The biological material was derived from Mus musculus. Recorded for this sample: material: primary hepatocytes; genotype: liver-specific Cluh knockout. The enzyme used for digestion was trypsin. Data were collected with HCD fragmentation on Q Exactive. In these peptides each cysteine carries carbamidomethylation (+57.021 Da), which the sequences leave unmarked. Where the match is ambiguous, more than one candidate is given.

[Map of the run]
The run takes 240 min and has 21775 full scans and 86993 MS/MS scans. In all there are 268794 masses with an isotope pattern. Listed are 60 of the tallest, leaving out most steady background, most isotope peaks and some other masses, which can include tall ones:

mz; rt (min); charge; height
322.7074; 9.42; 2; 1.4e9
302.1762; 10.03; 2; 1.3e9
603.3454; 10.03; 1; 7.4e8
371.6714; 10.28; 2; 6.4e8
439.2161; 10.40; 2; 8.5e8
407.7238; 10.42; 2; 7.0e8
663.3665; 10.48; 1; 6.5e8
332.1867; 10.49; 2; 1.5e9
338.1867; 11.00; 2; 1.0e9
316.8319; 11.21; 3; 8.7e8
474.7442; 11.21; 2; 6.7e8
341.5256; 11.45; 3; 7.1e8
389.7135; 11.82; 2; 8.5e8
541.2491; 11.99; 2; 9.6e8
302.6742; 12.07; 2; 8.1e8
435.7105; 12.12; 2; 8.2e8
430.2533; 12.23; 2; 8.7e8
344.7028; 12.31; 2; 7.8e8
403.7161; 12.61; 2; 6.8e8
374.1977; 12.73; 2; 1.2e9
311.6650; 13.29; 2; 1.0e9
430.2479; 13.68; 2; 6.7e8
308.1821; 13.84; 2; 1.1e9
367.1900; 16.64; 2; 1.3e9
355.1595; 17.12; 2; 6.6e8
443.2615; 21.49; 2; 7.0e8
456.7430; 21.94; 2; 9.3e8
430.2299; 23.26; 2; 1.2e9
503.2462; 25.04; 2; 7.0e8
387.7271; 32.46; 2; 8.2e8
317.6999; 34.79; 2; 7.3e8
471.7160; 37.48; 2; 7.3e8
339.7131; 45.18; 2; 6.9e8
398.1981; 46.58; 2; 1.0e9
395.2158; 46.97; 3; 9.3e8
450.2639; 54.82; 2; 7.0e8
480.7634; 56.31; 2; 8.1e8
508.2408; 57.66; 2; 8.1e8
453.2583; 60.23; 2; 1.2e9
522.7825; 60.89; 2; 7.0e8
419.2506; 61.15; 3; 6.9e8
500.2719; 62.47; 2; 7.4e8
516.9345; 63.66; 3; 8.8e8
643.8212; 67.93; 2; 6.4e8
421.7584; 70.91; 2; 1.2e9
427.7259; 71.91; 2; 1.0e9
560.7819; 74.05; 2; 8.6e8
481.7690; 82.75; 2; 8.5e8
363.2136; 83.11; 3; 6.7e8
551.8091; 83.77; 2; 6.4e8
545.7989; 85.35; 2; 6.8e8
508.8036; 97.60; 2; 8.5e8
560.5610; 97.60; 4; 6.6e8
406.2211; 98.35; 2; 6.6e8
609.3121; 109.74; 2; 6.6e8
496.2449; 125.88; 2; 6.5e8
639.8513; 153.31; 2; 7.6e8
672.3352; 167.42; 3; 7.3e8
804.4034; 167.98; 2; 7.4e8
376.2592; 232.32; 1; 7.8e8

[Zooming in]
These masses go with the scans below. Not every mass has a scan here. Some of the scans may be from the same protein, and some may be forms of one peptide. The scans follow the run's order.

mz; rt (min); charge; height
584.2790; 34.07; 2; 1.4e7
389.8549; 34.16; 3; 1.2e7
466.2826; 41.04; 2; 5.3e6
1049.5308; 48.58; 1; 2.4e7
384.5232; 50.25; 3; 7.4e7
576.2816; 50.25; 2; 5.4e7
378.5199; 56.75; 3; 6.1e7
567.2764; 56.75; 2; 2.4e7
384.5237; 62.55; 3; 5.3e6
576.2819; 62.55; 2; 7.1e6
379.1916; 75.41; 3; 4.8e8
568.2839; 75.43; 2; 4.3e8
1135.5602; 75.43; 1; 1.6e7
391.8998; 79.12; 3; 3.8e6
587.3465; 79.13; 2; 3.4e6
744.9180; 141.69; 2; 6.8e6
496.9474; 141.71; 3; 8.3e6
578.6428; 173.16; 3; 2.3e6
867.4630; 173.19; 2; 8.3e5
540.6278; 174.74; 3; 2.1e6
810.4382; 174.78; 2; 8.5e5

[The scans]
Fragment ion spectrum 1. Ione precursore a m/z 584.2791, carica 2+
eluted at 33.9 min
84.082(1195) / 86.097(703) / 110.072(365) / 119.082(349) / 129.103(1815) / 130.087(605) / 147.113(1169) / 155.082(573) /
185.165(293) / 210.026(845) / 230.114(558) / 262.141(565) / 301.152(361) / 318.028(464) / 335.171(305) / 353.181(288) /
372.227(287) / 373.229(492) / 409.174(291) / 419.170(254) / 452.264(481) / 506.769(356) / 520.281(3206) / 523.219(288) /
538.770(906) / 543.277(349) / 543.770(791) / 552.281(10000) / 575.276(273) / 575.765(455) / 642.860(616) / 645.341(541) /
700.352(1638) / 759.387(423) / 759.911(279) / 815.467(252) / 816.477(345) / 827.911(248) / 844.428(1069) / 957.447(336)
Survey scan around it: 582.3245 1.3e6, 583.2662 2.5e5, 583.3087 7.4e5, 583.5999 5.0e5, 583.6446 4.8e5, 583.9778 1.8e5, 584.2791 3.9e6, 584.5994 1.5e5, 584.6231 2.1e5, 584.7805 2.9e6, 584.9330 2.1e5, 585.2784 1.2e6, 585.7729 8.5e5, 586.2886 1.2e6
Assigned peaks: 147.11 [y(1)+ +K], 262.14 [y(2)+ +D], 409.17 [y(3)+ +M(ox)], 523.22 [y(4)+ +N], 419.17 [b(3)+ +M(ox)RD], 645.34 [b(5)+ +IL], 759.39 [b(6)+ +N], 129.10 [y(1)-H2O+], 130.09 [y(1)-NH3+], 957.45 [b(8)-CH4SO+], 552.28 [precursor-CH4SO++], 575.28 [precursor-H2O++], 575.77 [precursor-NH3++], 84.08 [imm K-NH3], 86.10 [imm L/I]
ID: M(ox)RDILNM(ox)DK
Confidence: near certain
Source protein: Carbamoyl-phosphate synthase [ammonia], mitochondrial (Cps1, Q8C196)

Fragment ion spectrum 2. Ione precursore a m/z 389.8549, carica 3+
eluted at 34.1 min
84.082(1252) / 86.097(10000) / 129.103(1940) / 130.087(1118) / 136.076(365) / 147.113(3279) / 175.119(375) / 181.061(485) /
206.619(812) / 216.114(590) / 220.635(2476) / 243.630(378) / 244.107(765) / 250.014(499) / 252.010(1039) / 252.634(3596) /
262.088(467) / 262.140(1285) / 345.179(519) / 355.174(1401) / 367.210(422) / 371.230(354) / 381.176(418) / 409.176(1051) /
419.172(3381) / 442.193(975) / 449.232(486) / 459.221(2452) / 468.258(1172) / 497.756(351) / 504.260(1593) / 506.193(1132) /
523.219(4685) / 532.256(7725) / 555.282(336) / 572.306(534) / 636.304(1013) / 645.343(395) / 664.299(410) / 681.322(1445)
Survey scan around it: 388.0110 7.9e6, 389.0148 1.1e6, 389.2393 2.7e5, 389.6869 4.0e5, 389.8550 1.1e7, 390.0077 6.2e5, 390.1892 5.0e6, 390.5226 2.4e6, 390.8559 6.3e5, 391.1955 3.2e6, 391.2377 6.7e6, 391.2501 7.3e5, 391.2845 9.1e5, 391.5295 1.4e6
The same neutral mass as scan 1, in a different charge state and at about the same time. Shared peaks include scan 1's b(3)+, b(5)+, y(1)+, y(2)+, y(3)+ and y(4)+.
Assigned peaks: 147.11 [y(1)+ +K], 262.14 [y(2)+ +D], 409.18 [y(3)+ +M(ox)], 523.22 [y(4)+ +N], 636.30 [y(5)+ +L], 419.17 [b(3)+ +M(ox)RD], 532.26 [b(4)+ +I], 645.34 [b(5)+ +L], 129.10 [y(1)-H2O+], 130.09 [y(1)-NH3+], 345.18 [y(3)-CH4SO+], 459.22 [y(4)-CH4SO+], 506.19 [y(4)-NH3+], 572.31 [y(5)-CH4SO+], 355.17 [b(3)-CH4SO+], 468.26 [b(4)-CH4SO+], 504.26 [a(4)+], 262.09 [int(NM(ox))], 84.08 [imm K-NH3], 86.10 [imm L/I]
ID: M(ox)RDILNM(ox)DK
Confidence: near certain
Source protein: Carbamoyl-phosphate synthase [ammonia], mitochondrial (Cps1, Q8C196)

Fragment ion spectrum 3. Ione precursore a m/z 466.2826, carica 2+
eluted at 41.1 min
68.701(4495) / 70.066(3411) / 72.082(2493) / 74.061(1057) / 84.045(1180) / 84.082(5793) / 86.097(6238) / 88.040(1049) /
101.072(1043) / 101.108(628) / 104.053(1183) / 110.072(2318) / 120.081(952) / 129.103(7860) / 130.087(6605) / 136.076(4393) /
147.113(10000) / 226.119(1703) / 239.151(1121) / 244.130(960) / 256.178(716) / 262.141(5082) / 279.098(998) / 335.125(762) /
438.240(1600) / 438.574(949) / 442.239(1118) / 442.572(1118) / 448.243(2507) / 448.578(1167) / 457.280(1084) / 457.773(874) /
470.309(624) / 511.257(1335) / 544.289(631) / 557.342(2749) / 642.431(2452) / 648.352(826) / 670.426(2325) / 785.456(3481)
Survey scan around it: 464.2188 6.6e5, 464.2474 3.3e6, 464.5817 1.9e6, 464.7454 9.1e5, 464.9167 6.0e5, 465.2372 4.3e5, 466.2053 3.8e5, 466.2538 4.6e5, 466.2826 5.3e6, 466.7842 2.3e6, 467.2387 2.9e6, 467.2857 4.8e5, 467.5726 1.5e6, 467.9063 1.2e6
Assigned peaks: 147.11 [y(1)+ +K], 262.14 [y(2)+ +D], 256.18 [b(2)+ +VR], 470.31 [b(4)+ +LT], 557.34 [b(5)+ +S], 670.43 [b(6)+ +I], 785.46 [b(7)+ +D], 129.10 [y(1)-H2O+], 130.09 [y(1)-NH3+], 244.13 [y(2)-H2O+], 239.15 [b(2)-NH3+], 642.43 [a(6)+], 457.28 [precursor-H2O++], 457.77 [precursor-NH3++], 72.08 [imm V], 74.06 [imm T], 84.08 [imm K-NH3], 86.10 [imm L/I], 88.04 [imm D], 101.11 [imm K]
ID: VRLTSIDK
Confidence: near certain
Source protein: Carbamoyl-phosphate synthase [ammonia], mitochondrial (Cps1, Q8C196)

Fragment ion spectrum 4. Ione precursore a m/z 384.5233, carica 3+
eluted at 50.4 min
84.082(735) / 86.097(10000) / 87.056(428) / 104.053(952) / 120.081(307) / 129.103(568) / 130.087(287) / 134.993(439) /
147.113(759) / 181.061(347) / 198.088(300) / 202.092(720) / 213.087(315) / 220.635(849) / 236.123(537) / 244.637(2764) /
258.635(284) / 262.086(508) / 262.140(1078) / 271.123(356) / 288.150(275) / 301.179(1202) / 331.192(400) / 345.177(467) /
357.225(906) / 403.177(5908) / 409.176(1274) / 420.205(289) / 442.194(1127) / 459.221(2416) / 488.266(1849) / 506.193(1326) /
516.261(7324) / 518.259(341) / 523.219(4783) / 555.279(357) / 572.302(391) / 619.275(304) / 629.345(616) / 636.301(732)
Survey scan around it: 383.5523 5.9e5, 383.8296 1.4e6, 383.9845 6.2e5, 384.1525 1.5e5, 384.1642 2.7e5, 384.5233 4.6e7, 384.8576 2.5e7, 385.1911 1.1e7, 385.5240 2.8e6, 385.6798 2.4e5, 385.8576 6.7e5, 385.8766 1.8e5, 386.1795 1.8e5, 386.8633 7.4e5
Relative to scan 2, the neutral mass is about 15.99 Da lighter. The peaks in common include that scan's y(1)+, y(2)+, y(3)+, y(4)+ and y(5)+. Shifted by that mass: that scan's b(3)+ to 403.18, b(4)+ to 516.26, b(5)+ to 629.35.
Assigned peaks: 147.11 [y(1)+ +K], 262.14 [y(2)+ +D], 409.18 [y(3)+ +M(ox)], 523.22 [y(4)+ +N], 636.30 [y(5)+ +L], 288.15 [b(2)+ +MR], 403.18 [b(3)+ +D], 202.09 [b(3)++], 516.26 [b(4)+ +I], 258.64 [b(4)++], 629.35 [b(5)+ +L], 129.10 [y(1)-H2O+], 130.09 [y(1)-NH3+], 345.18 [y(3)-CH4SO+], 459.22 [y(4)-CH4SO+], 506.19 [y(4)-NH3+], 572.30 [y(5)-CH4SO+], 619.28 [y(5)-NH3+], 271.12 [b(2)-NH3+], 488.27 [a(4)+], 262.09 [int(NM(ox))], 84.08 [imm K-NH3], 86.10 [imm L/I], 87.06 [imm N], 104.05 [imm M]
ID: MRDILNM(ox)DK
Confidence: near certain
Source protein: Carbamoyl-phosphate synthase [ammonia], mitochondrial (Cps1, Q8C196)

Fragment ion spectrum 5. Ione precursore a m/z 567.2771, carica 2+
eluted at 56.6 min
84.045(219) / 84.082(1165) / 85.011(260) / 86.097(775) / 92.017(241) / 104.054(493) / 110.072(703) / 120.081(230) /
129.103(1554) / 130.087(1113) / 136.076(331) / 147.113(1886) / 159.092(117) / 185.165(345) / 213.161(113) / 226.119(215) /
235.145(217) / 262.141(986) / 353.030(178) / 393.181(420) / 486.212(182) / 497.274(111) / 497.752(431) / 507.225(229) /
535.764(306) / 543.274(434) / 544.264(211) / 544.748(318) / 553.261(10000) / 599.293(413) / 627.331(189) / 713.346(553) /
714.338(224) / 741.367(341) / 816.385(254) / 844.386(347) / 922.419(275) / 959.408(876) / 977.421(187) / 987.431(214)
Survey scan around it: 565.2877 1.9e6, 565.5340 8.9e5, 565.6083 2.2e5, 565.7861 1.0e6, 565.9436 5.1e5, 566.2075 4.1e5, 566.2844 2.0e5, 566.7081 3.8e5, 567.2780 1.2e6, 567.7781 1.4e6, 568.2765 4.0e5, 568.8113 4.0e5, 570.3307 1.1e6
Assigned peaks: 147.11 [y(1)+ +K], 262.14 [y(2)+ +D], 393.18 [y(3)+ +M], 507.23 [y(4)+ +N], 627.33 [b(5)+], 741.37 [b(6)+ +N], 129.10 [y(1)-H2O+], 130.09 [y(1)-NH3+], 84.08 [imm K-NH3], 86.10 [imm L/I], 104.05 [imm M]
ID: M(ox)RD(-h2o)ILNMDK
Confidence: very likely
Source protein: Carbamoyl-phosphate synthase [ammonia], mitochondrial (Cps1, Q8C196)

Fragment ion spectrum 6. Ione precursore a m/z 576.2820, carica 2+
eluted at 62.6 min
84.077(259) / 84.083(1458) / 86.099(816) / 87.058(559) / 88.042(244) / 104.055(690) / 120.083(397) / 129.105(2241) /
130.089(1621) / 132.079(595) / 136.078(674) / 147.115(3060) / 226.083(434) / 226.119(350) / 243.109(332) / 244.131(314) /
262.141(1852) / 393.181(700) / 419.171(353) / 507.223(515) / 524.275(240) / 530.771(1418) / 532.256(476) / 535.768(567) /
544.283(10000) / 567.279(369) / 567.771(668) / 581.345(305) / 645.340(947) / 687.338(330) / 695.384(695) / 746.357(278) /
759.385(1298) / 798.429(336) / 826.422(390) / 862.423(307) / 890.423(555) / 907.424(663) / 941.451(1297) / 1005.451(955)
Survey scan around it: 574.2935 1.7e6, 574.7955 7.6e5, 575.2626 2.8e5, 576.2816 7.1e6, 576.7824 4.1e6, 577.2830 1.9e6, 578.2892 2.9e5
Compared with scan 2, the neutral mass is about 15.99 Da lighter. The peaks in common include scan 2's b(3)+, b(4)+, b(5)+, y(1)+ and y(2)+. Shifted by that mass: that scan's y(3)+ to 393.18, y(4)+ to 507.22.
Assigned peaks: 147.12 [y(1)+ +K], 262.14 [y(2)+ +D], 393.18 [y(3)+ +M], 507.22 [y(4)+ +N], 419.17 [b(3)+ +M(ox)RD], 532.26 [b(4)+ +I], 645.34 [b(5)+ +L], 759.39 [b(6)+ +N], 890.42 [b(7)+ +M], 1005.45 [b(8)+ +D], 130.09 [y(1)-NH3+], 244.13 [y(2)-H2O+], 581.35 [b(5)-CH4SO+], 695.38 [b(6)-CH4SO+], 826.42 [b(7)-CH4SO+], 941.45 [b(8)-CH4SO+], 862.42 [a(7)+], 544.28 [precursor-CH4SO++], 567.28 [precursor-H2O++], 567.77 [precursor-NH3++], 86.10 [imm L/I], 104.06 [imm M]
ID: M(ox)RDILNMDK
Confidence: near certain
Source protein: Carbamoyl-phosphate synthase [ammonia], mitochondrial (Cps1, Q8C196)

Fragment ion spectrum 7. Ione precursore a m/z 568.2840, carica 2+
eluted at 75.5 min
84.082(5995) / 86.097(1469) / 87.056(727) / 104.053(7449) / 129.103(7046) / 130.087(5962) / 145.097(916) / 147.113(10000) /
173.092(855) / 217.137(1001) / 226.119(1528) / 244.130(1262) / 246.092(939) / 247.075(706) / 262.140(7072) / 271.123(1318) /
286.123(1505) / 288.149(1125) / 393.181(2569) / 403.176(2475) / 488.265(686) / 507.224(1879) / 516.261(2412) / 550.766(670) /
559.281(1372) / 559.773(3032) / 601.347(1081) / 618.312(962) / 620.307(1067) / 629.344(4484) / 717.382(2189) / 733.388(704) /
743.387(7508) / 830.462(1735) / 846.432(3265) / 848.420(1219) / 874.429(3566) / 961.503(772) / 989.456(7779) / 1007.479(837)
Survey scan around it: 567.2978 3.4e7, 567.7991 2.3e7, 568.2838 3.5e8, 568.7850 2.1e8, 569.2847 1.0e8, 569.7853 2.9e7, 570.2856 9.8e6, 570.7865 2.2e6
Relative to scan 4, this peptide measures about 15.99 Da lighter. Recurring here: that scan's b(2)+, b(3)+, b(4)+, b(5)+, y(1)+ and y(2)+. Moved by the same mass: scan 4's y(3)+ to 393.18, y(4)+ to 507.22, y(5)+ to 620.31.
Assigned peaks: 147.11 [y(1)+ +K], 262.14 [y(2)+ +D], 393.18 [y(3)+ +M], 507.22 [y(4)+ +N], 620.31 [y(5)+ +L], 733.39 [y(6)+ +I], 848.42 [y(7)+ +D], 288.15 [b(2)+ +MR], 403.18 [b(3)+ +D], 516.26 [b(4)+ +I], 629.34 [b(5)+ +L], 743.39 [b(6)+ +N], 874.43 [b(7)+ +M], 989.46 [b(8)+ +D], 129.10 [y(1)-H2O+], 130.09 [y(1)-NH3+], 244.13 [y(2)-H2O+], 271.12 [b(2)-NH3+], 488.27 [a(4)+], 601.35 [a(5)+], 846.43 [a(7)+], 559.28 [precursor-H2O++], 559.77 [precursor-NH3++], 246.09 [int(NM)], 247.08 [int(MD)], 84.08 [imm K-NH3], 86.10 [imm L/I], 87.06 [imm N], 104.05 [imm M]
ID: MRDILNMDK
Confidence: near certain
Source protein: Carbamoyl-phosphate synthase [ammonia], mitochondrial (Cps1, Q8C196)

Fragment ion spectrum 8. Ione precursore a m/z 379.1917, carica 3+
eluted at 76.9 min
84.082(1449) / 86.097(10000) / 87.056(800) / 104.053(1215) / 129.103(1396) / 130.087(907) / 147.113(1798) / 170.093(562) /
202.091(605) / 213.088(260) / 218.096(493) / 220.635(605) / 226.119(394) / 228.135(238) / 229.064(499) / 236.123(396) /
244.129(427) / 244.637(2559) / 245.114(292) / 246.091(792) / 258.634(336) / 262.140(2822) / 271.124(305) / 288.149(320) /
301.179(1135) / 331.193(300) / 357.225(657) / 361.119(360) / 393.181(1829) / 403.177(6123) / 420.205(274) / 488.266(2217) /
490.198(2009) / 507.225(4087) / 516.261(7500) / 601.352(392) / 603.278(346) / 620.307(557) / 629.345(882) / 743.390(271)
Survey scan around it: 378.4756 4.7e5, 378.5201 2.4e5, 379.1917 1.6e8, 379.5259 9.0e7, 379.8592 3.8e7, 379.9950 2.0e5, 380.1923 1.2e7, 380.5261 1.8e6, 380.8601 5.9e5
Same neutral mass as scan 7, in a different charge state. Recurring here: that scan's b(4)+, b(5)+, b(6)+, y(1)+, y(2)+, y(3)+, y(4)+ and y(5)+.
Assigned peaks: 147.11 [y(1)+ +K], 262.14 [y(2)+ +D], 393.18 [y(3)+ +M], 507.23 [y(4)+ +N], 620.31 [y(5)+ +L], 288.15 [b(2)+ +MR], 403.18 [b(3)+ +D], 202.09 [b(3)++], 516.26 [b(4)+ +I], 258.63 [b(4)++], 629.35 [b(5)+ +L], 743.39 [b(6)+ +N], 129.10 [y(1)-H2O+], 130.09 [y(1)-NH3+], 244.13 [y(2)-H2O+], 245.11 [y(2)-NH3+], 490.20 [y(4)-NH3+], 603.28 [y(5)-NH3+], 271.12 [b(2)-NH3+], 488.27 [a(4)+], 601.35 [a(5)+], 218.10 [int(NM-CO)], 228.14 [int(LN)], 246.09 [int(NM)], 361.12 [int(NMD)], 84.08 [imm K-NH3], 86.10 [imm L/I], 87.06 [imm N], 104.05 [imm M]
ID: MRDILNMDK
Confidence: near certain
Source protein: Carbamoyl-phosphate synthase [ammonia], mitochondrial (Cps1, Q8C196)

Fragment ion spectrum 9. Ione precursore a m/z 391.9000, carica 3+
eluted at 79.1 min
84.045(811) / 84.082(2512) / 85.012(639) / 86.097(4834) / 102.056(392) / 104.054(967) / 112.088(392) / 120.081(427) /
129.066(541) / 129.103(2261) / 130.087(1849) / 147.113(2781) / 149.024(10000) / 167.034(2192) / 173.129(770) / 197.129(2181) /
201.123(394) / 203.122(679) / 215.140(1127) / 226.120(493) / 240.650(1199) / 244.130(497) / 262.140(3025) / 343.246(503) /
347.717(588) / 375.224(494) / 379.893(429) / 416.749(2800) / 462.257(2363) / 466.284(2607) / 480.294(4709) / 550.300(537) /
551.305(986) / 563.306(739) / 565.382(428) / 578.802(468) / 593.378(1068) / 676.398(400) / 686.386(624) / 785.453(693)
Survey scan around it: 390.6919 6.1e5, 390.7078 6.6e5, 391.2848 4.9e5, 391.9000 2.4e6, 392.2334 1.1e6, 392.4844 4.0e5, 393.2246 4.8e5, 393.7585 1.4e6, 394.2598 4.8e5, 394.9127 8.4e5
Assigned peaks: 147.11 [y(1)+ +K], 262.14 [y(2)+ +D], 375.22 [y(3)+ +I], 462.26 [y(4)+ +S], 563.31 [y(5)+ +T], 416.75 [y(7)++ +RL], 466.28 [y(8)++ +V], 129.10 [y(1)-H2O+], 130.09 [y(1)-NH3+], 244.13 [y(2)-H2O+], 480.29 [b(4)-H2O+], 240.65 [b(4)-H2O++], 593.38 [b(5)-H2O+], 347.72 [b(6)-H2O++], 102.06 [a(1)+], 215.14 [a(2)+], 173.13 [int(SI-CO)], 201.12 [int(SI)], 84.05 [imm E-H2O], 84.08 [imm K-NH3], 86.10 [imm L/I], 112.09 [imm R-NH3]
ID: EIVRLTSIDK
Confidence: near certain
Source protein: Carbamoyl-phosphate synthase [ammonia], mitochondrial (Cps1, Q8C196)

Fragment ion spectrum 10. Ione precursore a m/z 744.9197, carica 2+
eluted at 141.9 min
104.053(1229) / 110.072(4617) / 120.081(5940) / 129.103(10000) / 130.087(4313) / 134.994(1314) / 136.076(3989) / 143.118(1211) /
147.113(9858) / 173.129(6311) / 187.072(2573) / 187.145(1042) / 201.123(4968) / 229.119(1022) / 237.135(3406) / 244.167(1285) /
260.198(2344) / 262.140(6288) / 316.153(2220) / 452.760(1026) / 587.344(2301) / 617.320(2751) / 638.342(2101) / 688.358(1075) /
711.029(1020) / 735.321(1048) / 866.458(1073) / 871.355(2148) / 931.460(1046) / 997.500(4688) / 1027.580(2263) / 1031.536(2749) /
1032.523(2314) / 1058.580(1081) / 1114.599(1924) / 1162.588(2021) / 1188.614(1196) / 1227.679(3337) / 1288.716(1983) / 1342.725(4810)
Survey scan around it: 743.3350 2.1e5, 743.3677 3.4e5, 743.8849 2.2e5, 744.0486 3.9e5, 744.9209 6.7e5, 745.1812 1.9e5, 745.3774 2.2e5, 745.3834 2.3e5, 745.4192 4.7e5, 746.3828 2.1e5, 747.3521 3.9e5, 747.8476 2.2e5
Compared with scan 3, the neutral mass is about 557.27 Da heavier. Recurring here: scan 3's y(1)+ and y(2)+. Moved by the same mass: scan 3's b(4)+ to 1027.58 (b(9)+ here), b(5)+ to 1114.60 (b(10)+ here), b(6)+ to 1227.68 (b(11)+ here), b(7)+ to 1342.73 (b(12)+ here).
Assigned peaks: 147.11 [y(1)+ +K], 262.14 [y(2)+ +D], 587.34 [y(10)++], 1288.72 [y(11)+ +D], 201.12 [b(2)+ +SL], 316.15 [b(3)+ +D], 1027.58 [b(9)+], 1114.60 [b(10)+ +S], 1227.68 [b(11)+ +I], 1342.73 [b(12)+ +D], 129.10 [y(1)-H2O+], 130.09 [y(1)-NH3+], 173.13 [a(2)+], 229.12 [int(LD)]
ID: SLDEIVRLTSIDK
Confidence: near certain
Source protein: Carbamoyl-phosphate synthase [ammonia], mitochondrial (Cps1, Q8C196)

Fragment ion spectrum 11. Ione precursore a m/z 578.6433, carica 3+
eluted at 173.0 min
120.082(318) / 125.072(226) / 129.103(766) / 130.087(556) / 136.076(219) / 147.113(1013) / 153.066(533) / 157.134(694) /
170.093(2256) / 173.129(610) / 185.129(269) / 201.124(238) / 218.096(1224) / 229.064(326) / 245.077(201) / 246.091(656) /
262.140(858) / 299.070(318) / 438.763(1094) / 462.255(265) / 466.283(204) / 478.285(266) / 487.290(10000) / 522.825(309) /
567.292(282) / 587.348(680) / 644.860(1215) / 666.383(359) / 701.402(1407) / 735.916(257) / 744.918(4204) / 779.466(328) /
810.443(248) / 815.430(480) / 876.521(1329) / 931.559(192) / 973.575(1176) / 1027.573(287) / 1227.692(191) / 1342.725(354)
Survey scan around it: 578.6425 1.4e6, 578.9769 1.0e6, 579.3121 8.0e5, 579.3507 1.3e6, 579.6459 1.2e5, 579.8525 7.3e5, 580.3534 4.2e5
Compared with scan 10, the neutral mass is about 245.08 Da heavier. The peaks in common include scan 10's y(1)+, y(2)+ and y(10)++.
Assigned peaks: 147.11 [y(1)+ +K], 262.14 [y(2)+ +D], 462.26 [y(4)+ +SI], 931.56 [y(8)+], 466.28 [y(8)++], 522.83 [y(9)++ +I], 587.35 [y(10)++ +E], 644.86 [y(11)++ +D], 701.40 [y(12)++ +L], 744.92 [y(13)++ +S], 810.44 [y(14)++ +M], 246.09 [b(2)+ +NM], 129.10 [y(1)-H2O+], 130.09 [y(1)-NH3+], 735.92 [y(13)-H2O++], 229.06 [b(2)-NH3+], 218.10 [a(2)+]
ID: NMSLDEIVRLTSIDK
Confidence: near certain
Source protein: Carbamoyl-phosphate synthase [ammonia], mitochondrial (Cps1, Q8C196)

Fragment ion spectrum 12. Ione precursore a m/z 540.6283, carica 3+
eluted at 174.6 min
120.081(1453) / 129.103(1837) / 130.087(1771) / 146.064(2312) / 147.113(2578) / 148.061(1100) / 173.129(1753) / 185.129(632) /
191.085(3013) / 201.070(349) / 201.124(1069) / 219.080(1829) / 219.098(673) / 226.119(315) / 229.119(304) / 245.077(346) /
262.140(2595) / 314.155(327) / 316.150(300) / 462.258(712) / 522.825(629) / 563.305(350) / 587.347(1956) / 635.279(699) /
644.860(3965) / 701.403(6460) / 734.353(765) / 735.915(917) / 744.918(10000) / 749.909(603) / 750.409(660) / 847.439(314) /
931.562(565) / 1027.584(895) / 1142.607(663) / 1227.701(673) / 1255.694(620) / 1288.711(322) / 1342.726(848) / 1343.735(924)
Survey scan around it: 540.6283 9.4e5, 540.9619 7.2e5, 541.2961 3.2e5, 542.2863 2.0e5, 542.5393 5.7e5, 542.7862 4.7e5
Relative to scan 11, this peptide measures about 114.05 Da lighter. Shared peaks include that scan's y(2)+, y(4)+, y(8)+, y(9)++, y(10)++, y(11)++, y(12)++ and y(13)++.
Assigned peaks: 147.11 [y(1)+ +K], 262.14 [y(2)+ +D], 462.26 [y(4)+ +SI], 563.31 [y(5)+ +T], 931.56 [y(8)+ +VRL], 522.83 [y(9)++ +I], 587.35 [y(10)++ +E], 1288.71 [y(11)+ +D], 644.86 [y(11)++], 701.40 [y(12)++ +L], 744.92 [y(13)++ +S], 219.08 [b(2)+ +MS], 129.10 [y(1)-H2O+], 130.09 [y(1)-NH3+], 735.92 [y(13)-H2O++], 201.07 [b(2)-H2O+], 314.16 [b(3)-H2O+], 191.09 [a(2)+], 173.13 [int(SL-CO)], 201.12 [int(SL)], 229.12 [int(LD)], 245.08 [int(DE)], 316.15 [int(SLD)]
ID: MSLDEIVRLTSIDK
Confidence: near certain
Source protein: Carbamoyl-phosphate synthase [ammonia], mitochondrial (Cps1, Q8C196)

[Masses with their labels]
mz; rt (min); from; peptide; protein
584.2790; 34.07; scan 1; M(ox)RDILNM(ox)DK; Cps1
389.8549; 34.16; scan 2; M(ox)RDILNM(ox)DK; Cps1
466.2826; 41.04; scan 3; VRLTSIDK; Cps1
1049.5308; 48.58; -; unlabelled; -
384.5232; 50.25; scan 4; MRDILNM(ox)DK; Cps1
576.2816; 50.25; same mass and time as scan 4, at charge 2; MRDILNM(ox)DK; Cps1
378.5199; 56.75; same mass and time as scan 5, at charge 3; M(ox)RD(-h2o)ILNMDK; Cps1
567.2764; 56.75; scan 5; M(ox)RD(-h2o)ILNMDK; Cps1
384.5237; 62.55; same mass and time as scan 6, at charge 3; M(ox)RDILNMDK; Cps1
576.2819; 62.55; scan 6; M(ox)RDILNMDK; Cps1
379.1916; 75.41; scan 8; MRDILNMDK; Cps1
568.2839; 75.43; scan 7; MRDILNMDK; Cps1
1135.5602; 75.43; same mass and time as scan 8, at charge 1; MRDILNMDK; Cps1
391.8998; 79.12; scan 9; EIVRLTSIDK; Cps1
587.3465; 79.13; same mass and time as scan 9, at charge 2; EIVRLTSIDK; Cps1
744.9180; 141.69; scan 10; SLDEIVRLTSIDK; Cps1
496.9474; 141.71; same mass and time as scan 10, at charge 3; SLDEIVRLTSIDK; Cps1
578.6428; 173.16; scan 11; NMSLDEIVRLTSIDK; Cps1
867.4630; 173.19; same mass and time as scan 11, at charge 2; NMSLDEIVRLTSIDK; Cps1
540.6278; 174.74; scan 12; MSLDEIVRLTSIDK; Cps1
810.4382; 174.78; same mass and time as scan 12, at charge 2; MSLDEIVRLTSIDK; Cps1

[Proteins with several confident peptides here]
- Scans 1, 2, 3, 4, 5, 6, 7, 8, 9, 10, 11 and 12: 6 peptides of Carbamoyl-phosphate synthase [ammonia], mitochondrial (Cps1, Q8C196). These scans cover residues 861-875 and 881-889 of its 1500 residues.